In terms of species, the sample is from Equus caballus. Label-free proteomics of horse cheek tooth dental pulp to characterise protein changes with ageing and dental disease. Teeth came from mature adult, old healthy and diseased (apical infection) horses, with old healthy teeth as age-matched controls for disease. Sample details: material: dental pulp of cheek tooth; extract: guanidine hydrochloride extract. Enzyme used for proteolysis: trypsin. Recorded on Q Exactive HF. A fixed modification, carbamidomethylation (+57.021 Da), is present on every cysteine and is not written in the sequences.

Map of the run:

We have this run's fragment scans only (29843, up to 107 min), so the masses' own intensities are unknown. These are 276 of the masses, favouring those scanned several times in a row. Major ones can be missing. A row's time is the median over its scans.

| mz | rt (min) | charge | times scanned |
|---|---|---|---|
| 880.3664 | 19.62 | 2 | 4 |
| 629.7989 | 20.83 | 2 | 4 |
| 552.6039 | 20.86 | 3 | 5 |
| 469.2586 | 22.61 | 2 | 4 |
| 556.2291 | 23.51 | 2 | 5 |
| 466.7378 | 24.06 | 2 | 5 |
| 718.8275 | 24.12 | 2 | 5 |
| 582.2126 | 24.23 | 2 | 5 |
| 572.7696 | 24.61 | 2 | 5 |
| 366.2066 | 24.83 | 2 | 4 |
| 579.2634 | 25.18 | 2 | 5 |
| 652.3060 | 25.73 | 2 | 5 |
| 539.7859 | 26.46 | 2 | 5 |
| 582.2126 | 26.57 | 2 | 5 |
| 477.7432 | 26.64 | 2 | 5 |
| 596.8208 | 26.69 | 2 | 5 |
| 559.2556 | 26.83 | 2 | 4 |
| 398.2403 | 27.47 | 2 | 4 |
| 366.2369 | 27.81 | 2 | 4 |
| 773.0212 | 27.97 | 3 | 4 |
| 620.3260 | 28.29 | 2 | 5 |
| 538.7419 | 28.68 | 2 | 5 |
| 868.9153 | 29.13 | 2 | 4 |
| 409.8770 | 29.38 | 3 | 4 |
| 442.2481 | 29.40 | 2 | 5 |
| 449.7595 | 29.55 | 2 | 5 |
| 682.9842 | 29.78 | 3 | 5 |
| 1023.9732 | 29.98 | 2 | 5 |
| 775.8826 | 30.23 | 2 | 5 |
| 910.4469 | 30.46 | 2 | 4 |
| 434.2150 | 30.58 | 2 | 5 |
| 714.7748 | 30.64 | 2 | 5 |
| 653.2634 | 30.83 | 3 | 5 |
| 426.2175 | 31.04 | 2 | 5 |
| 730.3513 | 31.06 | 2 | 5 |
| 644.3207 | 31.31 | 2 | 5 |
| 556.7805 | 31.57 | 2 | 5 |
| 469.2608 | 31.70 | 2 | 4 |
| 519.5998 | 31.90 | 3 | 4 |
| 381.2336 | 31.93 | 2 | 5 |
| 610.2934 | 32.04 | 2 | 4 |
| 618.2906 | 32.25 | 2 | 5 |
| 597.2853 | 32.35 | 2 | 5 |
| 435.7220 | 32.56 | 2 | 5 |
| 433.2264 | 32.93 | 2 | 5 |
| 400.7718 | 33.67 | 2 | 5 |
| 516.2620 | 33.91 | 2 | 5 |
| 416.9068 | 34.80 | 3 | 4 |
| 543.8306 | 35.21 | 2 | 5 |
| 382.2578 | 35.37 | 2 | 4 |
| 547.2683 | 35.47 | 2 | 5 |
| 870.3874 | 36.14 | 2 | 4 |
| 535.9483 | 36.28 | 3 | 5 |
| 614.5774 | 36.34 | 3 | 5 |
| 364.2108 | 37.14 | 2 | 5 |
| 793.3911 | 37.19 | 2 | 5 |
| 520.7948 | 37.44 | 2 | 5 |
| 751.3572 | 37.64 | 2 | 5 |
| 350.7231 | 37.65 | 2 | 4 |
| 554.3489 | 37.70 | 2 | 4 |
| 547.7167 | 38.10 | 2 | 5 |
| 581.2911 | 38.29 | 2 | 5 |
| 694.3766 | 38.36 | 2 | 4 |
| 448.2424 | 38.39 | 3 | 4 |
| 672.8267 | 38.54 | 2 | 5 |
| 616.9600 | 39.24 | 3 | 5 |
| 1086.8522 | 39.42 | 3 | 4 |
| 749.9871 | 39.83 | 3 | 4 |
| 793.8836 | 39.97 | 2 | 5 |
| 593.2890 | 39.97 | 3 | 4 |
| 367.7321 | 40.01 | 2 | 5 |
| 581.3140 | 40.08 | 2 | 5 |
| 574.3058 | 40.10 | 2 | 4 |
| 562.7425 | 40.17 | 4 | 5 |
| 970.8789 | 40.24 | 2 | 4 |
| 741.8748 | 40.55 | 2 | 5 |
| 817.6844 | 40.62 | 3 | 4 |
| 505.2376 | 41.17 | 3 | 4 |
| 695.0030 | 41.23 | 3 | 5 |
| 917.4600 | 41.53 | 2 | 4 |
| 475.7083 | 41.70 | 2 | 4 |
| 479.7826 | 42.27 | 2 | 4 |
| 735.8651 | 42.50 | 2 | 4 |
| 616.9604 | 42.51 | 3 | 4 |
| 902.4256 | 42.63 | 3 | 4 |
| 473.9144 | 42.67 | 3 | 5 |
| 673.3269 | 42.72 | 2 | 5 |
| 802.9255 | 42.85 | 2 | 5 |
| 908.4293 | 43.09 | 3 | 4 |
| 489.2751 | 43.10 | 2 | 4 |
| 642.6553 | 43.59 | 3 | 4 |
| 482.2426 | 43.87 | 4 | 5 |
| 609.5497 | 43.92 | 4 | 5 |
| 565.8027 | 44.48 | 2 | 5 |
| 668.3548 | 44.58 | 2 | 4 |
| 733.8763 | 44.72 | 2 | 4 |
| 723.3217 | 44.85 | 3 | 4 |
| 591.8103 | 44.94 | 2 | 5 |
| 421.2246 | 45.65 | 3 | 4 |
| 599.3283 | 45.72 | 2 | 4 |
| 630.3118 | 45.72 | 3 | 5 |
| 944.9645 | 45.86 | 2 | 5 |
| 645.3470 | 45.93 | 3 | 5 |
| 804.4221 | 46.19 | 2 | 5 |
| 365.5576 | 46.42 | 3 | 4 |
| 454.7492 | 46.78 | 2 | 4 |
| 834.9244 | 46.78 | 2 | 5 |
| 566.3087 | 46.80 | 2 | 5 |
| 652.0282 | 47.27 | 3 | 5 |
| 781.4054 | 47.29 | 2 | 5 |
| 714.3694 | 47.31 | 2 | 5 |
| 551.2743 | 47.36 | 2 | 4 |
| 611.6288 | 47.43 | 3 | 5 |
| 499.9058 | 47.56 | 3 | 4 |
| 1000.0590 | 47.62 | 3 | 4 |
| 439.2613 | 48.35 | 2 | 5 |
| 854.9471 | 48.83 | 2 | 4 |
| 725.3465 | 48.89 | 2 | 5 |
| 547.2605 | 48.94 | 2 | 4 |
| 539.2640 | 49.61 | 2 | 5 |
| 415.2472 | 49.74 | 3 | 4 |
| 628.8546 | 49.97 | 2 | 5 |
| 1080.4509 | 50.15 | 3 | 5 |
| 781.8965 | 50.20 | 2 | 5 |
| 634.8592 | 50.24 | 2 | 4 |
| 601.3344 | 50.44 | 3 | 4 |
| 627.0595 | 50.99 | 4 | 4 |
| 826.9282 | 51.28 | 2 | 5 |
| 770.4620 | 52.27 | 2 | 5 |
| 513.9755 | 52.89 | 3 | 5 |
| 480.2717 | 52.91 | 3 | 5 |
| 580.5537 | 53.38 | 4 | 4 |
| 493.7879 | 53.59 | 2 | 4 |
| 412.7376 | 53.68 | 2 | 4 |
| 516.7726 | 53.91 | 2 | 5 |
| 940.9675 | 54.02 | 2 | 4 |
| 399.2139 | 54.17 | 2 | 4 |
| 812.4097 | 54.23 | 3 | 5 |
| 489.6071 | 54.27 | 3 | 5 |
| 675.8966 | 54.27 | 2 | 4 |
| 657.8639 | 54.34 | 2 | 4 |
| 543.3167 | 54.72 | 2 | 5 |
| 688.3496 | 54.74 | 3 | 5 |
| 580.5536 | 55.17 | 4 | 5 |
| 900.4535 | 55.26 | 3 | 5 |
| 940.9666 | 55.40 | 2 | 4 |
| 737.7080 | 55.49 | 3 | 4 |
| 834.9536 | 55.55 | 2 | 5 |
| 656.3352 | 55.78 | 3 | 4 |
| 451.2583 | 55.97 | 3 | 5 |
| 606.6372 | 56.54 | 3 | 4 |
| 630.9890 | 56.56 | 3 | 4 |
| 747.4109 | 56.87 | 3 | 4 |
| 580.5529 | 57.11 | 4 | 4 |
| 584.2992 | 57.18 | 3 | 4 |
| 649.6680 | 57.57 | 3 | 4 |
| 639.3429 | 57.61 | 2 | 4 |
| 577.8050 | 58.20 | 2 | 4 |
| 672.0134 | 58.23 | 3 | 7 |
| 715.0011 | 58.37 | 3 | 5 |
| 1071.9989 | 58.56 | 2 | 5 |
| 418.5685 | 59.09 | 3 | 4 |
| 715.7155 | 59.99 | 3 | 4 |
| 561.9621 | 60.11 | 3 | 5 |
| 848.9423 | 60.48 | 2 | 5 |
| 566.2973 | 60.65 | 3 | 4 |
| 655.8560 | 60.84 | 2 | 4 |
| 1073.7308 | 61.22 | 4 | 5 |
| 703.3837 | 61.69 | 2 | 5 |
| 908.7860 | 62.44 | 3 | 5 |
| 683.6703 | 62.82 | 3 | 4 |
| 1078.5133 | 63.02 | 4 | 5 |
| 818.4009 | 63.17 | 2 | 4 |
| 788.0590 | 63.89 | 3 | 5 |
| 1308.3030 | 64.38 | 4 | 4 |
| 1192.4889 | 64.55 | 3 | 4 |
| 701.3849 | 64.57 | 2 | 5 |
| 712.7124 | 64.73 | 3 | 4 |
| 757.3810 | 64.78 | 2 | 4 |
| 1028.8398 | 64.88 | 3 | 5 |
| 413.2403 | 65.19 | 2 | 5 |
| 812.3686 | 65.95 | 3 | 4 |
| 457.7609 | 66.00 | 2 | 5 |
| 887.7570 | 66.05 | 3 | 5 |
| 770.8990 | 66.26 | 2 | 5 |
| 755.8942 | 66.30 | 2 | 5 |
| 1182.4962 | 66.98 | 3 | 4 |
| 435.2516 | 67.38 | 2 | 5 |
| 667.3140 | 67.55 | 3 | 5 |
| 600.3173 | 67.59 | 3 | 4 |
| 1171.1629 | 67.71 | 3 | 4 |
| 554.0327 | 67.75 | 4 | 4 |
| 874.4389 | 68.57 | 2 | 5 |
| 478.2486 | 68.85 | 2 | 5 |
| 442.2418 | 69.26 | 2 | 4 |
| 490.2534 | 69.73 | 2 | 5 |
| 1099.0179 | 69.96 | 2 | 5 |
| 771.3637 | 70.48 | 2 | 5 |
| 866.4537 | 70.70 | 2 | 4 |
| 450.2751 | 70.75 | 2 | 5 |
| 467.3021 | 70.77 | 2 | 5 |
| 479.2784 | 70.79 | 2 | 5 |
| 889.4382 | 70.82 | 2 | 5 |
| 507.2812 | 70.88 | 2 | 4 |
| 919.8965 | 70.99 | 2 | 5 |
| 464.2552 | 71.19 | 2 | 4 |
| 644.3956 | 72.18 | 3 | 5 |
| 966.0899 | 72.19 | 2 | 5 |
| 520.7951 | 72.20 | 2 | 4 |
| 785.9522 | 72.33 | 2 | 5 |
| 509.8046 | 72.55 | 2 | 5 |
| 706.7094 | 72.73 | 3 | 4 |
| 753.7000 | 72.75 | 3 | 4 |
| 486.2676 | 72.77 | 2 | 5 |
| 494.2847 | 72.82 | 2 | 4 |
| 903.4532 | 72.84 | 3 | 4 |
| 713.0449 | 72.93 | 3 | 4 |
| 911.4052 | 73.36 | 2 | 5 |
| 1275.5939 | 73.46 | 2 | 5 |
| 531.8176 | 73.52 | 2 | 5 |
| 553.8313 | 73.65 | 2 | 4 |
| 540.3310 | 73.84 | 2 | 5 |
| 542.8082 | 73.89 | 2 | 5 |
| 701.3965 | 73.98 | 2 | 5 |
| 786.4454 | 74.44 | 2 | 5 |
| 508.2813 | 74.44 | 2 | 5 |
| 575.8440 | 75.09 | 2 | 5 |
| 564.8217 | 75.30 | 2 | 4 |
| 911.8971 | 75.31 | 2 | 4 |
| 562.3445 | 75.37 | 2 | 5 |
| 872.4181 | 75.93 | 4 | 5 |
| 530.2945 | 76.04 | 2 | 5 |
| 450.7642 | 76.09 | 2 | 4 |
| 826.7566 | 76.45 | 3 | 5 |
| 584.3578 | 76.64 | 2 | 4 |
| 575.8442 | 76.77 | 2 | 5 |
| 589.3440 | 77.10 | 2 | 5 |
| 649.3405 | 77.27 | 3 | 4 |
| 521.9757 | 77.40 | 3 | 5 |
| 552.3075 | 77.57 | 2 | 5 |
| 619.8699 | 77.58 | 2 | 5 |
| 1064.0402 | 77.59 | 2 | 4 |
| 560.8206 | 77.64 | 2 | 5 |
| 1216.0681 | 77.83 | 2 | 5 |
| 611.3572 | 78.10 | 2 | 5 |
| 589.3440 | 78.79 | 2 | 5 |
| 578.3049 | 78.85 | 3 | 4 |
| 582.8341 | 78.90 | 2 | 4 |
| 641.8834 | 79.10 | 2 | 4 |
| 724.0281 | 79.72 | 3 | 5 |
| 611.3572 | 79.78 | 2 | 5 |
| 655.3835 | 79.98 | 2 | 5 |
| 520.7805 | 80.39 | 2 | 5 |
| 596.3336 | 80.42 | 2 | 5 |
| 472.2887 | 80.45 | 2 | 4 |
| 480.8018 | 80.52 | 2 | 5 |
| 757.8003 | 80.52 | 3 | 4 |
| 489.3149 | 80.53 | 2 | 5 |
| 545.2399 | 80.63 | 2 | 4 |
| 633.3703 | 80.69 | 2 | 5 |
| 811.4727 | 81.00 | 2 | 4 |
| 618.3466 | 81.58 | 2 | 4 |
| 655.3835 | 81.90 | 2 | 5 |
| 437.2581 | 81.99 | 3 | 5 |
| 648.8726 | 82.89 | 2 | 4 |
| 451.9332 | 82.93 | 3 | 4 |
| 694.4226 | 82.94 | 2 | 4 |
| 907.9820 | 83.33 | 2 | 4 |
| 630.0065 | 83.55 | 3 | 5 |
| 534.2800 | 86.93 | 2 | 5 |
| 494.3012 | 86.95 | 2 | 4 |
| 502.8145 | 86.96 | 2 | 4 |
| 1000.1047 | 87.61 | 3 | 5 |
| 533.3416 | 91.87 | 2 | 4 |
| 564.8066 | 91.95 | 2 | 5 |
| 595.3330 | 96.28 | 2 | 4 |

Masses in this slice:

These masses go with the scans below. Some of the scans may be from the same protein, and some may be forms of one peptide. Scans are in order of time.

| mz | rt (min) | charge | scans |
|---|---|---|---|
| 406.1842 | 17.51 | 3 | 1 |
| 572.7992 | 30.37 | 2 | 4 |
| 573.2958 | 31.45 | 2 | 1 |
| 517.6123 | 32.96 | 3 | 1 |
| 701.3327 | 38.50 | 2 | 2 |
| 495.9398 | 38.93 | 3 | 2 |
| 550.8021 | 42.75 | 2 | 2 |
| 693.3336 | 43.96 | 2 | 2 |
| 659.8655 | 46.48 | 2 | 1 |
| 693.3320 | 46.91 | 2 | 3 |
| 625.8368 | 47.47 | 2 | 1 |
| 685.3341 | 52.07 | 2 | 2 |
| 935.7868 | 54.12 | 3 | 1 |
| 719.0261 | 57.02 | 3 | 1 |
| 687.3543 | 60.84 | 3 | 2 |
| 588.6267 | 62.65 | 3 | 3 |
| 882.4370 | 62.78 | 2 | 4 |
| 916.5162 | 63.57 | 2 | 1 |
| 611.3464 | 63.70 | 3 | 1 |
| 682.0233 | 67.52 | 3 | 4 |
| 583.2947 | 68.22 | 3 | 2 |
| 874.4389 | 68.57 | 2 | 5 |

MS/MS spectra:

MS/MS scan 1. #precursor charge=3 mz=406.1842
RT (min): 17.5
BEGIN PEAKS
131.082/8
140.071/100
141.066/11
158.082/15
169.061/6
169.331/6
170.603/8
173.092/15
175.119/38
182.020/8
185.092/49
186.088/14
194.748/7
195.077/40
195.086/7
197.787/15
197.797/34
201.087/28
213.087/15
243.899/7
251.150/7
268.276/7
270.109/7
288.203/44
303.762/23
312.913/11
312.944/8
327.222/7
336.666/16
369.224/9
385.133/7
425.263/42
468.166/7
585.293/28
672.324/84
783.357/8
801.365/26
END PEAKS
Best candidate: ETGGAESCHIR
Probability correct: 99%
Could also be: n/a
Labelled peaks:
y5: 672.324
y2: 288.203
y3: 425.263
y1: 175.119
y4: 585.293
y6: 801.365
y5²⁺: 336.666
b2-H2O: 213.087
internal GGA: 186.088
y6-H2O: 783.357
b3-H2O: 270.109

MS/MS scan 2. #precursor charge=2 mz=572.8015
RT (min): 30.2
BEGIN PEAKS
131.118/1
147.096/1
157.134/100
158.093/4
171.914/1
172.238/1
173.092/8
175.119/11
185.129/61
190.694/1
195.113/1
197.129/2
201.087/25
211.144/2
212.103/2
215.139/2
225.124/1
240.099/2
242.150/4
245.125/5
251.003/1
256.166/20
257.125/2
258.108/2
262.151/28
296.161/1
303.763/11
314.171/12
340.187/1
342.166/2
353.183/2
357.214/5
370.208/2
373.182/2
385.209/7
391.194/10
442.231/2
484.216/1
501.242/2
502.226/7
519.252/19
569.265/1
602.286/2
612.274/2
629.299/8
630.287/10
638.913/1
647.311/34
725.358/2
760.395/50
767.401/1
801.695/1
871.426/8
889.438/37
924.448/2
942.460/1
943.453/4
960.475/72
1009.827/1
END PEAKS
Best candidate: ALAELQQESR
Probability correct: 99%
Could also be: n/a
Labelled peaks:
a2: 157.134
y8: 960.475
b2: 185.129
y6: 760.395
y7: 889.438
y5: 647.311
y2: 262.151
internal AE: 201.087
b3: 256.166
y4: 519.252
internal LAE: 314.171
y1: 175.119
y5-NH3: 630.287
y3: 391.194
internal AE-CO: 173.092
y7-H2O: 871.426
y5-H2O: 629.299
b4: 385.209
y4-NH3: 502.226
y2-NH3: 245.125
a4: 357.214
y1-NH3: 158.093
internal LQ: 242.150
y8-NH3: 943.453
internal QE: 258.108
internal QE-H2O: 240.099
internal QQ: 257.125
internal LQQ: 370.208
y3-H2O: 373.182
y4-H2O: 501.242
internal AELQ: 442.231
y8-H2O: 942.460
internal LAE-H2O: 296.161

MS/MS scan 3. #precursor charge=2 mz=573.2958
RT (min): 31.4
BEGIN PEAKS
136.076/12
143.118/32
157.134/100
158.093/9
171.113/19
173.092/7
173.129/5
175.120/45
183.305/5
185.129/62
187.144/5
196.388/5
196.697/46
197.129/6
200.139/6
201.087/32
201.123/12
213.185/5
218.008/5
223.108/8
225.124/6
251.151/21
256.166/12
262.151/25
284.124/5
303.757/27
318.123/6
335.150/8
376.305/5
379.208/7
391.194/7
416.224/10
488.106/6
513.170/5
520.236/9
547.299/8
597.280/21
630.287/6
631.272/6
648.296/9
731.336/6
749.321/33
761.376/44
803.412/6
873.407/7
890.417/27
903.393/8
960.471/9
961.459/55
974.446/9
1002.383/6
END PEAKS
Against scan 2, the neutral mass is about 0.99 Da heavier. The peaks in common include that scan's b2, b3, y1, y2 and y3. Moved by the same mass: scan 2's y4 to 520.236, y5 to 648.296, y6 to 761.376, y7 to 890.417, y8 to 961.459.
Best candidate: ALAELQQ(deam)ESR
Probability correct: 95%
Could also be: n/a
Labelled peaks:
a2: 157.134
b2: 185.129
y8: 961.459
y1: 175.120
y6: 761.376
internal AE: 201.087
y7: 890.417
y2: 262.151
b3: 256.166
y5: 648.296
y4: 520.236
y1-NH3: 158.093
internal AE-CO: 173.092
y3: 391.194
y5-H2O: 630.287
y5-NH3: 631.272

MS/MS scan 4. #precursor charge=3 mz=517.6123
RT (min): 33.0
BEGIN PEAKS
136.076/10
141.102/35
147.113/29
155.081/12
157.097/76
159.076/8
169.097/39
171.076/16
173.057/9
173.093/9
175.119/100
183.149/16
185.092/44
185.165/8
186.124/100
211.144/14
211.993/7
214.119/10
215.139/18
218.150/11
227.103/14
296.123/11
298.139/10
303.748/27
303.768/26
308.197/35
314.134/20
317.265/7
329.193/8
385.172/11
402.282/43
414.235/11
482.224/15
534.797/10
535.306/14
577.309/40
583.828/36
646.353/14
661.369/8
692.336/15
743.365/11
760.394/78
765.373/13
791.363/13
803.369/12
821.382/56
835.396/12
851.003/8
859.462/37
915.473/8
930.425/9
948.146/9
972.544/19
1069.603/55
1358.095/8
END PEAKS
Best candidate: SPEAPPLVNEDVKR
Probability correct: 99%
Could also be: n/a
Labelled peaks:
y1: 175.119
internal VN-CO: 186.124
y6: 760.394
a2: 157.097
y9: 1069.603
b2: 185.092
y3: 402.282
internal AP: 169.097
y7: 859.462
y10²⁺: 583.828
internal PPL: 308.197
internal AP-CO: 141.102
b3: 314.134
y8: 972.544
internal PL-CO: 183.149
b5: 482.224
y5: 646.353
internal PE: 227.103
internal PL: 211.144
y9²⁺: 535.306
b3-H2O: 296.123
y6-NH3: 743.365
b4: 385.172
internal VN: 214.119
internal PEA: 298.139

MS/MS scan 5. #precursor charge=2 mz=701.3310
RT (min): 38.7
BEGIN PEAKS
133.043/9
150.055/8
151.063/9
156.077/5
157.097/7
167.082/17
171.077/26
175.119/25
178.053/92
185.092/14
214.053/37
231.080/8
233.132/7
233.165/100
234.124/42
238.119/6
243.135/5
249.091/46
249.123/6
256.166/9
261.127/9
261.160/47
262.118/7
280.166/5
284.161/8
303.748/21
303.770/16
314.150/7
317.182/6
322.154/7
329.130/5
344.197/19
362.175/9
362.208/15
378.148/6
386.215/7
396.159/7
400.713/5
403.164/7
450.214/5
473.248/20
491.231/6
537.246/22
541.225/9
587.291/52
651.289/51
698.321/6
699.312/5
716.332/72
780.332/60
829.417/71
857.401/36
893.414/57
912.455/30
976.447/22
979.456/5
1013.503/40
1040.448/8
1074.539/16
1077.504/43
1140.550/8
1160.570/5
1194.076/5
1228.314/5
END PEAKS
Best candidate: LFTM(ox)LENSQM(ox)R
Probability correct: 99%
Could also be: n/a
Labelled peaks:
a2: 233.165
y6-CH4SO: 716.332
y7-CH4SO: 829.417
y6: 780.332
y7: 893.414
y5-CH4SO: 587.291
y5: 651.289
b2: 261.160
y9-CH4SO: 1077.504
y1: 175.119
y4: 537.246
y8-CH4SO: 976.447
y4-CH4SO: 473.248
b3-H2O: 344.197
b3: 362.208
internal TM(ox)L: 362.175
y8: 1040.448
internal FTM(ox): 396.159
y3-CH4SO: 386.215
y2: 322.154
internal FTM(ox)-H2O: 378.148
b4-H2O: 491.231
y3: 450.214

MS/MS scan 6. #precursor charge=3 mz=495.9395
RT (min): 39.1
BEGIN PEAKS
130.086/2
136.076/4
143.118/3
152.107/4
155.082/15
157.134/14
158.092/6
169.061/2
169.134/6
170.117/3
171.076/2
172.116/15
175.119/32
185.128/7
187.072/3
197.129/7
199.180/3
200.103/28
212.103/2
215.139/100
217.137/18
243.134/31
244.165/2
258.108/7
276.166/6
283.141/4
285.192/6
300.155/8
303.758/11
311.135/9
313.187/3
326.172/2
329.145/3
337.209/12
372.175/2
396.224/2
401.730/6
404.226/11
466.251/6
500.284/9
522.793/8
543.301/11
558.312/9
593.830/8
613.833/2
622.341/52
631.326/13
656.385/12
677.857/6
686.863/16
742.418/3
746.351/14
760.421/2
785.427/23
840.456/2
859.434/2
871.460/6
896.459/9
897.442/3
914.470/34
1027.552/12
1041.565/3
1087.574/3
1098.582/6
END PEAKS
Best candidate: LEGAALEELRQTR
Probability correct: 99%
Could also be: n/a
Labelled peaks:
a2: 215.139
y11²⁺: 622.341
y7-NH3: 914.470
y1: 175.119
b2: 243.134
internal GAA: 200.103
y6-NH3: 785.427
y12²⁺: 686.863
internal AL-CO: 157.134
y5-NH3: 656.385
y8-NH3: 1027.552
y5²⁺: 337.209
y3: 404.226
y4-NH3: 543.301
y9²⁺: 558.312
y8²⁺: 522.793
b3: 300.155
y10²⁺: 593.830
internal EGA: 258.108
internal AL: 185.128
y9-NH3: 1098.582
y12-H2O²⁺: 677.857
y1-NH3: 158.092
y7²⁺: 466.251
y2: 276.166
y6²⁺: 401.730
internal EG: 187.072
internal EGAA: 329.145
internal GAAL: 313.187
y10³⁺: 396.224
internal LEE: 372.175
y11-NH3²⁺: 613.833
internal EG-H2O: 169.061

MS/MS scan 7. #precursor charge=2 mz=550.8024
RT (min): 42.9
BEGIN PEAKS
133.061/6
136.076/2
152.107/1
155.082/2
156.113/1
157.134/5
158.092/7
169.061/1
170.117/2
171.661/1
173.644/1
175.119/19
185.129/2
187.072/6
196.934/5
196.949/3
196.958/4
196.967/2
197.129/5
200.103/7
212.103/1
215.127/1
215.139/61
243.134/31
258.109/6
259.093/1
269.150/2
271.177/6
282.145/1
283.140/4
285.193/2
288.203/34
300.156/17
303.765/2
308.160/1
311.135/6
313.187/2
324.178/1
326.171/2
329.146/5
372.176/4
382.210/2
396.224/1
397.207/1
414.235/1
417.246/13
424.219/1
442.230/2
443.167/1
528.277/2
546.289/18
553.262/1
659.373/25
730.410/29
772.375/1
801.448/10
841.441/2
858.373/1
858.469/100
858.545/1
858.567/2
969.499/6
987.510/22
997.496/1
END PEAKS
Compared with scan 6, this peptide measures about 385.21 Da lighter. Recurring here: scan 6's b2, b3 and y1.
Best candidate: LEGAALEELR
Probability correct: 99%
Could also be: n/a
Labelled peaks:
y8: 858.469
a2: 215.139
y2: 288.203
b2: 243.134
y6: 730.410
y5: 659.373
y9: 987.510
y1: 175.119
y4: 546.289
b3: 300.156
y3: 417.246
y7: 801.448
y1-NH3: 158.092
internal GAA: 200.103
y9-H2O: 969.499
internal EG: 187.072
y2-NH3: 271.177
internal EGA: 258.109
internal EGAA: 329.146
internal AL-CO: 157.134
internal LEE: 372.176
y8-NH3: 841.441
internal AL: 185.129
y4-H2O: 528.277
b5: 442.230
internal GAAL: 313.187
internal EE: 259.093
b5-H2O: 424.219
b3-H2O: 282.145
a5: 414.235
internal EG-H2O: 169.061

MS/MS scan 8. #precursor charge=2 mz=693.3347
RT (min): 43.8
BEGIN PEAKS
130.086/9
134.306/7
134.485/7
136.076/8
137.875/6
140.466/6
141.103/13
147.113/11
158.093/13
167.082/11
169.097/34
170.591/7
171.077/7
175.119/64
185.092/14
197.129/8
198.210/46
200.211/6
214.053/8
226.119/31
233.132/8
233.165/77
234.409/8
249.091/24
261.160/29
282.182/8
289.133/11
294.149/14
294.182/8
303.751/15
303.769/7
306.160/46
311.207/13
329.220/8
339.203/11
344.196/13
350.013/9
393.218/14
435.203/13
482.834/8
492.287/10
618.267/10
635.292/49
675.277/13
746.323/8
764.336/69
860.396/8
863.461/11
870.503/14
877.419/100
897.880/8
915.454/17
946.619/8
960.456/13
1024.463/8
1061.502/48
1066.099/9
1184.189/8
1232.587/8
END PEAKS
Relative to scan 5, the neutral mass is about 15.99 Da lighter. Shared peaks include that scan's b2 and y1. Moved by the same mass: scan 5's y2 to 306.160, y5 to 635.292, y6 to 764.336, y7 to 877.419, y8 to 1024.463.
Best candidate: LFTM(ox)LENSQMR
Probability correct: 99%
Could also be: n/a
Labelled peaks:
y7: 877.419
a2: 233.165
y6: 764.336
y1: 175.119
y5: 635.292
y9-CH4SO: 1061.502
y2: 306.160
b2: 261.160
internal TM(ox): 249.091
b3-H2O: 344.196
y8-CH4SO: 960.456
y1-NH3: 158.093
y2-NH3: 289.133
y5-NH3: 618.267
y8: 1024.463
y6-H2O: 746.323
y7-NH3: 860.396

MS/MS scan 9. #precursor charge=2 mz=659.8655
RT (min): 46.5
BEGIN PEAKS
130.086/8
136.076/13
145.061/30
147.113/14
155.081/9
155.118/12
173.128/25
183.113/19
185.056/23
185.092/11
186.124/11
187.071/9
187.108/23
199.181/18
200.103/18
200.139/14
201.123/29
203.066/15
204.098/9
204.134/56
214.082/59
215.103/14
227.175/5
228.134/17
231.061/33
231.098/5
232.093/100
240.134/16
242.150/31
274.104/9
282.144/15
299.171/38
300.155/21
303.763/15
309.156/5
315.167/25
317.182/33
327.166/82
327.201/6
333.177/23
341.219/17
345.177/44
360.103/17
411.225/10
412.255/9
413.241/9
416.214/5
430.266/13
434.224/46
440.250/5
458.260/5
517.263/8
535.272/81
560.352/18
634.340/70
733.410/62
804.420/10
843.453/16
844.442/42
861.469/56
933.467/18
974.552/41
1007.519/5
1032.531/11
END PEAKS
Best candidate: SGSLIQVVTTEGK
Probability correct: 99%
Could also be: n/a
Labelled peaks:
b3: 232.093
b4-H2O: 327.166
y5: 535.272
y6: 634.340
y7: 733.410
b3-H2O: 214.082
y2: 204.134
y8: 861.469
y4: 434.224
b4: 345.177
y8-NH3: 844.442
y9: 974.552
a4: 317.182
internal IQ: 242.150
b2: 145.061
internal SL: 201.123
internal SL-CO: 173.128
y3-H2O: 315.167
y3: 333.177
y2-NH3: 187.108
internal SL-H2O: 183.113
internal LI-CO: 199.181
internal IQV: 341.219
internal QV: 228.134
y8-H2O: 843.453
y1: 147.113
internal QV-CO: 200.139
a5: 430.266
y2-H2O: 186.124
a3: 204.098
internal EG: 187.071
y1-NH3: 130.086
y5-H2O: 517.263
internal QVV: 327.201
internal TE: 231.098
b5: 458.260
y4-H2O: 416.214
internal LI: 227.175
b5-H2O: 440.250

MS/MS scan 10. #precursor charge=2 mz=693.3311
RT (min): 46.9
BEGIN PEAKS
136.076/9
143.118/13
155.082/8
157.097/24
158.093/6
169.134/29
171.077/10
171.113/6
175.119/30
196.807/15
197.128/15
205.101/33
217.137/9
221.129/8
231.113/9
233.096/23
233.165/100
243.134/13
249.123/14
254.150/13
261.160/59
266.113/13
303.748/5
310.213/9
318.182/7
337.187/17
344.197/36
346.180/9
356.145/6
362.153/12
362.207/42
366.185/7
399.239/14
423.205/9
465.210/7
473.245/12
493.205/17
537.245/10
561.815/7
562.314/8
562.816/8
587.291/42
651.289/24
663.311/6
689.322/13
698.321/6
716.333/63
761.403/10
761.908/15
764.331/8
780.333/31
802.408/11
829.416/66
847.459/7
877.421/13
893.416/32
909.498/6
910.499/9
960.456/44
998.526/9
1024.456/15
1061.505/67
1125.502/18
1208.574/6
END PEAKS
Same precursor as scan 8, but 3 min later. A modification may sit on another residue here, which would move the fragments between the two sites. The peaks in common include that scan's b2, y1 and y8.
Best candidate: LFTMLENSQM(ox)R
Probability correct: 99%
Could also be: n/a
Labelled peaks:
a2: 233.165
y9-CH4SO: 1061.505
y7-CH4SO: 829.416
y6-CH4SO: 716.333
b2: 261.160
y8-CH4SO: 960.456
b3: 362.207
y5-CH4SO: 587.291
b3-H2O: 344.197
y7: 893.416
y6: 780.333
y1: 175.119
y5: 651.289
y9: 1125.502
y8: 1024.456
y4-CH4SO: 473.245
y4: 537.245
internal TML: 346.180
y1-NH3: 158.093
y10-CH4SO: 1208.574

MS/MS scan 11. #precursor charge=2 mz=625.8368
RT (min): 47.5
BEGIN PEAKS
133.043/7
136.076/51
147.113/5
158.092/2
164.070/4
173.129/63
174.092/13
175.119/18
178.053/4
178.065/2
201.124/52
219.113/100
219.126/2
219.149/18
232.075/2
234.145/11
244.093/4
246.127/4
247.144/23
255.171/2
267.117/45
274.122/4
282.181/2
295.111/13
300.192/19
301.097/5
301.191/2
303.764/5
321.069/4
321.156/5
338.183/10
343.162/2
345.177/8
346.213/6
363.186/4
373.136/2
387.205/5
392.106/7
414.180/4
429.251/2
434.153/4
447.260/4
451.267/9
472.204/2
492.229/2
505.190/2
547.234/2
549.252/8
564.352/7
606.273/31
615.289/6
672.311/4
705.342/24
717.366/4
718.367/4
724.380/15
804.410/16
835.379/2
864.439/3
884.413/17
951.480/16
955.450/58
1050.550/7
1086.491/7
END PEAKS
Best candidate: SIVFVVGGEESK
Probability correct: 99%
Could also be: n/a
Labelled peaks:
a2: 173.129
b2: 201.124
y6: 606.273
y7: 705.342
b3: 300.192
y8: 804.410
y9: 951.480
y2: 234.145
y5: 549.252
y3-H2O: 345.177
y10: 1050.550
internal VFV: 346.213
y1: 147.113
b4: 447.260
y3: 363.186
internal GGE: 244.093
internal GGEE: 373.136
internal VGGE: 343.162
b4-H2O: 429.251
b3-H2O: 282.181
y4: 492.229

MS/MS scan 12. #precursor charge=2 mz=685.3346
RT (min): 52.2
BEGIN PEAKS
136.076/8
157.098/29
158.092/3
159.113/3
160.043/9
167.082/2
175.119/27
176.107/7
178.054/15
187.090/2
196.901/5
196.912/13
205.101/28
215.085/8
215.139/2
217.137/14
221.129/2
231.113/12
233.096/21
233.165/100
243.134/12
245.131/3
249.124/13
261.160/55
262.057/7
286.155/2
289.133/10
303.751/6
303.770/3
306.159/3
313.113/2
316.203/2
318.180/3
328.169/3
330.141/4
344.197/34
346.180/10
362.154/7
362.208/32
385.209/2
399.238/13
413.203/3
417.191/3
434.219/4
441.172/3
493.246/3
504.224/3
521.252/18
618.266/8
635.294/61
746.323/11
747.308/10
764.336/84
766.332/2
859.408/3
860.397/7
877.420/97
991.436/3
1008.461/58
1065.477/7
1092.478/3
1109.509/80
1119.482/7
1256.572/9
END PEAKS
Relative to scan 10, this peptide measures about 15.99 Da lighter. Shared peaks include scan 10's b2, b3 and y1. Moved by the same mass: that scan's y4 to 521.252, y5 to 635.294, y6 to 764.336, y7 to 877.420, y8 to 1008.461.
Best candidate: LFTMLENSQMR
Probability correct: 99%
Could also be: n/a
Labelled peaks:
a2: 233.165
y7: 877.420
y6: 764.336
y9: 1109.509
y5: 635.294
y8: 1008.461
b2: 261.160
b3-H2O: 344.197
b3: 362.208
internal TM-CO: 205.101
y1: 175.119
internal TM: 233.096
y4: 521.252
internal ML-CO: 217.137
internal FT: 249.124
internal LE: 243.134
internal FT-H2O: 231.113
y6-H2O: 746.323
y6-NH3: 747.308
y2-NH3: 289.133
internal TML: 346.180
y10: 1256.572
y5-NH3: 618.266
internal TM-H2O: 215.085
y7-NH3: 860.397
y3: 434.219
internal NSQ: 330.141
y4-NH3: 504.224
y2: 306.159
internal ML: 245.131
y3-NH3: 417.191
y9-NH3: 1092.478
y7-H2O: 859.408
b4: 493.246
y8-NH3: 991.436
y1-NH3: 158.092
internal TML-H2O: 328.169
internal LE-CO: 215.139
internal FT-CO: 221.129

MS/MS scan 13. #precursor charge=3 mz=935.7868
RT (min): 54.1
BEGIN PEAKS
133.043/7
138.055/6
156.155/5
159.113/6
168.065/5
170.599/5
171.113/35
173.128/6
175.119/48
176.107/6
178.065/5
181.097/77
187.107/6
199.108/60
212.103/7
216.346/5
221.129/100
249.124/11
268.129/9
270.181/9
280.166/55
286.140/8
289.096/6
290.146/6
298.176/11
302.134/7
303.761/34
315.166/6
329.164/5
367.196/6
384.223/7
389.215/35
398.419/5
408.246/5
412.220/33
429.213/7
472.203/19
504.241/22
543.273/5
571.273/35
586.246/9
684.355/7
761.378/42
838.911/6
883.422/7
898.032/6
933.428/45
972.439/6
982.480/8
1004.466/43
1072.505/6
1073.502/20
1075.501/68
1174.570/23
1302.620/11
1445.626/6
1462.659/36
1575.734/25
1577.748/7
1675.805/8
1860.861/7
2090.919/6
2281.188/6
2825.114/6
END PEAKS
Best candidate: TFPTVNPSTGEVICQVAAGDKEDVDR
Probability correct: 99%
Could also be: n/a
Labelled peaks:
a2: 221.129
internal PT-H2O: 181.097
y10: 1075.501
internal PT: 199.108
internal PTV-H2O: 280.166
y1: 175.119
y8: 933.428
y9: 1004.466
y6: 761.378
y13: 1462.659
internal PSTGEV: 571.273
internal VA: 171.113
y3: 389.215
internal PTVN: 412.220
y14: 1575.734
y11: 1174.570
y4: 504.241
y20²⁺: 1073.502
internal PSTGE: 472.203
b2: 249.124
y12: 1302.620
internal PTV: 298.176
internal PST-H2O: 268.129
internal PST: 286.140
b4-H2O: 429.213
immonium C(cam): 133.043
y17: 1860.861
internal NP: 212.103
internal CQ: 289.096
y13-NH3: 1445.626
internal TVN: 315.166
y2: 290.146

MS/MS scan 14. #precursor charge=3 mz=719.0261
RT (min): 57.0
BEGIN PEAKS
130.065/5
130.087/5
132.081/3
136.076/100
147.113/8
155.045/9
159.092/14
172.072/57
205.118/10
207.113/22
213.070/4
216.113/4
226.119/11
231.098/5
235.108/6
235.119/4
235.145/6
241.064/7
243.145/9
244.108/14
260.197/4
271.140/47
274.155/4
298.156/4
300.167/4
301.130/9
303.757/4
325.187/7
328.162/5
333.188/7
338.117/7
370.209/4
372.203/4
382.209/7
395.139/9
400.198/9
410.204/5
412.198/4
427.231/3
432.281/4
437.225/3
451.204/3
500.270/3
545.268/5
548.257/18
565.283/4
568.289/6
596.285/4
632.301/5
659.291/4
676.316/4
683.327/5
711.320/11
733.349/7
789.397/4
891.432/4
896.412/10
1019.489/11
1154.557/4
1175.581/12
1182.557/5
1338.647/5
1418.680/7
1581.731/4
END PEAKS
Best candidate: GNVVGWGVTEIQPHGGAQYVS
Probability correct: 90%
Could also be: n/a
Labelled peaks:
immonium Y: 136.076
b2: 172.072
b3: 271.140
internal PHGGAQ: 548.257
immonium W: 159.092
internal GW: 244.108
internal QP: 226.119
y2: 205.118
a3: 243.145
b2-NH3: 155.045
internal VGWG: 400.198
internal GWG: 301.130
internal TE: 231.098
b5-NH3: 410.204
b6-NH3: 596.285
internal PH: 235.119
b4: 370.209
internal GW-CO: 216.113
b5: 427.231

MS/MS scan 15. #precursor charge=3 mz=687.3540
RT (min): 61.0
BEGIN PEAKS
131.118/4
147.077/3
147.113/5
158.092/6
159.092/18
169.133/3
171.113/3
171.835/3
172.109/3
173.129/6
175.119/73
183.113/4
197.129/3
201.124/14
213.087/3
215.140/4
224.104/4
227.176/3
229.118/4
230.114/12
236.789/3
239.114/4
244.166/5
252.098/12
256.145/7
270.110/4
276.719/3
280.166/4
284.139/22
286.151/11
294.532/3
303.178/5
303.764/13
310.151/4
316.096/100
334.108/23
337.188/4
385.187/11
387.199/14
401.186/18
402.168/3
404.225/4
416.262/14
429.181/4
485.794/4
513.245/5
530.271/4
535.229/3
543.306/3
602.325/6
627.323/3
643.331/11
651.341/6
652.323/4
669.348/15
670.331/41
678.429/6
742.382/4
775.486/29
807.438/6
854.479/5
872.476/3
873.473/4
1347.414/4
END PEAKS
Best candidate: EGM(ox)LLQATDDVLRGELQR
Probability correct: 99%
Could also be: n/a
Labelled peaks:
b3-H2O: 316.096
y1: 175.119
b3: 334.108
y3: 416.262
y2-NH3: 286.151
y1-NH3: 158.092
y5: 602.325
y14²⁺: 807.438
y11²⁺: 651.341
y7-NH3: 854.479
y2: 303.178
y13-NH3²⁺: 742.382
b4-H2O: 429.181
y8²⁺: 485.794
b3-CH4SO: 270.110
internal LL: 227.176
y9²⁺: 543.306

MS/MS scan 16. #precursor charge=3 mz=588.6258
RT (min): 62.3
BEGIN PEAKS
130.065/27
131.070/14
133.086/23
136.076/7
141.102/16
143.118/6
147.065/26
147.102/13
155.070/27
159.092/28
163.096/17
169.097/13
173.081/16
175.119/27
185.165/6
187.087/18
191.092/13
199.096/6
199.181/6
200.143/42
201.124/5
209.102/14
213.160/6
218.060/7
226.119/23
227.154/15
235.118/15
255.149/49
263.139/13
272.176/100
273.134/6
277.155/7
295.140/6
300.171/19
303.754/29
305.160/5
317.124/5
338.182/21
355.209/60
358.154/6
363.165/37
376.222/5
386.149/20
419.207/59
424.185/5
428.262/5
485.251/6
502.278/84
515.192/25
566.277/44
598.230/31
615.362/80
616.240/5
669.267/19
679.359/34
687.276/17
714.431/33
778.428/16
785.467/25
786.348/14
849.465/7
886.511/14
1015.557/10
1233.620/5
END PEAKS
Best candidate: WLPAGCETAVLFPM(ox)R
Probability correct: 99%
Could also be: n/a
Labelled peaks:
a2: 272.176
y4-CH4SO: 502.278
y5-CH4SO: 615.362
y3-CH4SO: 355.209
y3: 419.207
y4: 566.277
y5: 679.359
y6-CH4SO: 714.431
immonium W: 159.092
y1: 175.119
y7-CH4SO: 785.467
internal PAGCE: 515.192
internal PAG: 226.119
internal PAGC: 386.149
b2: 300.171
y6: 778.428
y8-CH4SO: 886.511
y9-CH4SO: 1015.557
y7: 849.465
internal PAGCET: 616.240

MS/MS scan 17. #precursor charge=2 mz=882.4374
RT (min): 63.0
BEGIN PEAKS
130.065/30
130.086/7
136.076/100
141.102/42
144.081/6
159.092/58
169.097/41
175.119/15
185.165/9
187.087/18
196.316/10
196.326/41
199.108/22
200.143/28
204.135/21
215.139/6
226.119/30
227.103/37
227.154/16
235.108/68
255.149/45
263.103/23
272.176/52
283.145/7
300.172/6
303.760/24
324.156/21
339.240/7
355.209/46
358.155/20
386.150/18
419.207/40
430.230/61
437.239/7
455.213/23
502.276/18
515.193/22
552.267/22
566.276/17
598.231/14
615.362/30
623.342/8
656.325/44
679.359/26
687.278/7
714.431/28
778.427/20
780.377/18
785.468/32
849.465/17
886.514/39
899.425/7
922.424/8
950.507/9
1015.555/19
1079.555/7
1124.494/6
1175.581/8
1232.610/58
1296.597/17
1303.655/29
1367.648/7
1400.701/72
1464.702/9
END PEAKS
Same neutral mass as scan 16, at another charge. The peaks in common include that scan's b2, y1, y3, y4, y5, y6 and y7.
Best candidate: WLPAGCETAVLFPM(ox)R
Probability correct: 99%
Could also be: n/a
Labelled peaks:
y13-CH4SO: 1400.701
immonium W: 159.092
y11-CH4SO: 1232.610
a2: 272.176
y3-CH4SO: 355.209
y3: 419.207
y8-CH4SO: 886.514
y7-CH4SO: 785.468
y5-CH4SO: 615.362
y12-CH4SO: 1303.655
y6-CH4SO: 714.431
y5: 679.359
y6: 778.427
y9-CH4SO: 1015.555
y4-CH4SO: 502.276
y4: 566.276
y7: 849.465
y11: 1296.597
y1: 175.119
y13: 1464.702
y8: 950.507
y10-CH4SO: 1175.581
y9: 1079.555
y12: 1367.648
b2: 300.172

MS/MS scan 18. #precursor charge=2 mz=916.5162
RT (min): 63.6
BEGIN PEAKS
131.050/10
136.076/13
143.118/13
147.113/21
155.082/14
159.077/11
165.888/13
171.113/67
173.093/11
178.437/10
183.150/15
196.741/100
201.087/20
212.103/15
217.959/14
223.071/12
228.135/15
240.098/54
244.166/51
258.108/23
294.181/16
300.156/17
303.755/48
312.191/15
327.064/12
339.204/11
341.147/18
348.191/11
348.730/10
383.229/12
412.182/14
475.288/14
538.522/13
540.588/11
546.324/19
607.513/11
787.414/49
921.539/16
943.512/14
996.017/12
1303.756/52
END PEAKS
Best candidate: VAEQTPLTALYVANLTK
Probability correct: 90%
Could also be: n/a
Labelled peaks:
b2: 171.113
y12: 1303.756
y1: 147.113
y5: 546.324
b3: 300.156
internal TPL-H2O: 294.181
y8: 921.539
internal TPL: 312.191
y4: 475.288
immonium Y: 136.076
a2: 143.118
internal PLTA: 383.229
internal ALY: 348.191

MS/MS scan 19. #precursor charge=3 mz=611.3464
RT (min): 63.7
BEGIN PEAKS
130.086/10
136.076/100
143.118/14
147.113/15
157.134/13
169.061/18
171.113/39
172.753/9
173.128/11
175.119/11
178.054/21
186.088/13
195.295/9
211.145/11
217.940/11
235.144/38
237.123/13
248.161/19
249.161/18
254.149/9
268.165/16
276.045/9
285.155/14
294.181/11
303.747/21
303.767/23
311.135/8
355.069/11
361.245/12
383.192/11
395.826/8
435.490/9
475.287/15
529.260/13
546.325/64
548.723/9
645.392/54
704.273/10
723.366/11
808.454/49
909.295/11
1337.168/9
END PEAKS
Same neutral mass as scan 18, at another charge and at about the same time. Recurring here: scan 18's b2, y1, y4 and y5.
Best candidate: VAEQTPLTALYVANLTK
Probability correct: 99%
Could also be: n/a
Labelled peaks:
immonium Y: 136.076
y5: 546.325
y6: 645.392
y7: 808.454
b2: 171.113
y2: 248.161
y4: 475.287
y1: 147.113
internal VAN: 285.155
a2: 143.118
b5: 529.260
internal AN: 186.088
y3: 361.245
internal PL: 211.145
y1-NH3: 130.086

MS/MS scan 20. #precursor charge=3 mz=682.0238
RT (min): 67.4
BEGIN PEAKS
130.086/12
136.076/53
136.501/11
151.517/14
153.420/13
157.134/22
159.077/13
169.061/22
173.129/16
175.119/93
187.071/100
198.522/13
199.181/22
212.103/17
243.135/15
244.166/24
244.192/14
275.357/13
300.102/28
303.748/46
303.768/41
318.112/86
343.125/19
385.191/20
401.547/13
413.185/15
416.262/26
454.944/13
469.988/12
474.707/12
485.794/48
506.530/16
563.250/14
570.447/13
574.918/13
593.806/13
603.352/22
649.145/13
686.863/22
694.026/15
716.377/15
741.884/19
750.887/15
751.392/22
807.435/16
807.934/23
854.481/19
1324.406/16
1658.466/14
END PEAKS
Relative to scan 15, the neutral mass is about 15.99 Da lighter. Recurring here: scan 15's y1, y3, y8²⁺ and y14²⁺. Moved by the same mass: that scan's b3 to 318.112.
Best candidate: EGMLLQATDDVLRGELQR
Probability correct: 90%
Could also be: n/a
Labelled peaks:
b2: 187.071
y1: 175.119
b3: 318.112
y8²⁺: 485.794
b3-H2O: 300.102
y3: 416.262
y14²⁺ iso1: 807.934
b2-H2O: 169.061
y12²⁺: 686.863
y13²⁺ iso1: 751.392
y13-H2O²⁺: 741.884
y7-NH3: 854.481
y14²⁺: 807.435
internal EL: 243.135
y13²⁺: 750.887
b4-H2O: 413.185
a2: 159.077

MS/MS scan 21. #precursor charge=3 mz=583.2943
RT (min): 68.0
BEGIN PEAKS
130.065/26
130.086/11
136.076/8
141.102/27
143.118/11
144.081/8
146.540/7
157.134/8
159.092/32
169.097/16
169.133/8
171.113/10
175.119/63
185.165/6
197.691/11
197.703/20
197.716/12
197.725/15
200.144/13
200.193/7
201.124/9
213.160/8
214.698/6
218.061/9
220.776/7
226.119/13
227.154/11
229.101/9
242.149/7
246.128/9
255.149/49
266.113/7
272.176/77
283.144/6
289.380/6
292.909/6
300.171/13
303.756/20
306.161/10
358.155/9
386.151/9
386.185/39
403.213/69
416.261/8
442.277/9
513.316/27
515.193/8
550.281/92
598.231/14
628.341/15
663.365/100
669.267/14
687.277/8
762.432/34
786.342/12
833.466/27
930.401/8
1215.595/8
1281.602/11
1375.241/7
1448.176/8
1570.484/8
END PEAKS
Relative to scan 16, this peptide measures about 15.99 Da lighter. Recurring here: scan 16's b2 and y1. Moved by the same mass: scan 16's y3 to 403.213, y4 to 550.281, y5 to 663.365, y6 to 762.432, y7 to 833.466.
Best candidate: WLPAGCETAVLFPMR
Probability correct: 99%
Could also be: n/a
Labelled peaks:
y5: 663.365
y4: 550.281
a2: 272.176
y3: 403.213
y1: 175.119
y3-NH3: 386.185
y6: 762.432
immonium W: 159.092
y7: 833.466
internal PA-CO: 141.102
internal PA: 169.097
internal PAG: 226.119
b2: 300.171
internal AV-CO: 143.118
y2: 306.161
internal AV: 171.113
internal PAGC: 386.151
internal GC: 218.061
internal PM: 229.101
internal VL: 213.160
internal PAGCE: 515.193
internal VL-CO: 185.165

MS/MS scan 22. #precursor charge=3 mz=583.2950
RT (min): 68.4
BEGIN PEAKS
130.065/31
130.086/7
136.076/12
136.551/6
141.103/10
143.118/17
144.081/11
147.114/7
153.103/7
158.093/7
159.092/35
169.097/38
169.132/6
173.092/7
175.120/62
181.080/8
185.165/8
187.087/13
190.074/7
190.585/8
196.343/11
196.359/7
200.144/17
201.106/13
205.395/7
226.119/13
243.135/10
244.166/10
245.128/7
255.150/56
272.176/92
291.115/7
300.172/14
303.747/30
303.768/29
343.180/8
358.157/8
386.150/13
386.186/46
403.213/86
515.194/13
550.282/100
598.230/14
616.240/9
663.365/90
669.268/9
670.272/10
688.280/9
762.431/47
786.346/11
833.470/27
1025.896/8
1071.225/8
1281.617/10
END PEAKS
The same precursor as scan 21 and at about the same time. The peaks in common include scan 21's b2, y1, y3, y4, y5, y6 and y7.
Best candidate: WLPAGCETAVLFPMR
Probability correct: 99%
Could also be: n/a
Labelled peaks:
y4: 550.282
a2: 272.176
y5: 663.365
y3: 403.213
y1: 175.120
y6: 762.431
y3-NH3: 386.186
internal PA: 169.097
immonium W: 159.092
y7: 833.470
b2: 300.172
internal PAGCE: 515.194
internal PAGC: 386.150
internal PAG: 226.119
internal PA-CO: 141.103
internal PAGCET: 616.240
y1-NH3: 158.093
internal FP: 245.128
internal TA: 173.092

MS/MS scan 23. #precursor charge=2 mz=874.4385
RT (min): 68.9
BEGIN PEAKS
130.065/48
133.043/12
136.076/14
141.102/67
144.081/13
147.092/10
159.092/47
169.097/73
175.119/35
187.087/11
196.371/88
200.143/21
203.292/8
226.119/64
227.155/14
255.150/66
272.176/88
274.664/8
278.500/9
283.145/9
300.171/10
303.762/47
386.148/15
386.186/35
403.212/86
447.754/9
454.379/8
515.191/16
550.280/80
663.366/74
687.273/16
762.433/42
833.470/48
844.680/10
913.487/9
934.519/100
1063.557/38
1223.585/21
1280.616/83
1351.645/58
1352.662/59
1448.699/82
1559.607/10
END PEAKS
Same neutral mass as scan 22, at another charge. The peaks in common include scan 22's b2, y1, y3, y4, y5, y6 and y7.
Best candidate: WLPAGCETAVLFPMR
Probability correct: 99%
Could also be: n/a
Labelled peaks:
y8: 934.519
a2: 272.176
y3: 403.212
y11: 1280.616
y13: 1448.699
y4: 550.280
y5: 663.366
internal PA: 169.097
internal PA-CO: 141.102
internal PAG: 226.119
y12: 1351.645
y7: 833.470
immonium W: 159.092
y6: 762.433
y9: 1063.557
y1: 175.119
y3-NH3: 386.186
y10: 1223.585
internal PAGCE: 515.191
internal PAGC: 386.148
immonium C(cam): 133.043
b2: 300.171

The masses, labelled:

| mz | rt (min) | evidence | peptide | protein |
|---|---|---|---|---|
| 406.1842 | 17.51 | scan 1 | ETGGAESCHIR | PTX3 |
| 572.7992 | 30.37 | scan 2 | ALAELQQESR | PTX3 |
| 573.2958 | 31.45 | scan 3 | ALAELQQ(deam)ESR | PTX3 |
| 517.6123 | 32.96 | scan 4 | SPEAPPLVNEDVKR | RPN1 |
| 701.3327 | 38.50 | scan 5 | LFTM(ox)LENSQM(ox)R | PTX3 |
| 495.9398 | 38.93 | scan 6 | LEGAALEELRQTR | PTX3 |
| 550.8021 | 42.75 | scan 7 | LEGAALEELR | PTX3 |
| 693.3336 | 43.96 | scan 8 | LFTM(ox)LENSQMR | PTX3 |
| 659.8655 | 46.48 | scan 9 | SGSLIQVVTTEGK | QDPR |
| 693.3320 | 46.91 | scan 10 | LFTMLENSQM(ox)R | PTX3 |
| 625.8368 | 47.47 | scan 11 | SIVFVVGGEESK | PTX3 |
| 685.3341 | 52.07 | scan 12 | LFTMLENSQMR | PTX3 |
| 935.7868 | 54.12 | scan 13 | TFPTVNPSTGEVICQVAAGDKEDVDR | ALDH2 |
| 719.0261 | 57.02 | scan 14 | GNVVGWGVTEIQPHGGAQYVS | PTX3 |
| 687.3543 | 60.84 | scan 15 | EGM(ox)LLQATDDVLRGELQR | PTX3 |
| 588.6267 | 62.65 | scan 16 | WLPAGCETAVLFPM(ox)R | PTX3 |
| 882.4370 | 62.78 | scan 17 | WLPAGCETAVLFPM(ox)R | PTX3 |
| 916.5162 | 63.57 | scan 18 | VAEQTPLTALYVANLTK | ALDH2 |
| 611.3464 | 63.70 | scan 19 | VAEQTPLTALYVANLTK | ALDH2 |
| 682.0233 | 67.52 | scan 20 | EGMLLQATDDVLRGELQR | PTX3 |
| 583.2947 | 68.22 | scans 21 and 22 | WLPAGCETAVLFPMR | PTX3 |
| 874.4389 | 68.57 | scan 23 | WLPAGCETAVLFPMR | PTX3 |

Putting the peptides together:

- Scans 1, 2, 3, 5, 6, 7, 8, 10, 11, 12, 14, 15, 16, 17, 20, 21, 22 and 23: 9 peptides of Pentraxin-related protein PTX3 (PTX3, A0A9L0S9C2). These scans cover residues 59-87, 116-125, 134-146, 160-174, 230-241 and 336-367 of its 367 residues.
- Scans 13, 18 and 19: 2 peptides of Aldehyde dehydrogenase, mitochondrial (ALDH2, P12762). These scans cover residues 36-61 and 193-209 of its 500 residues.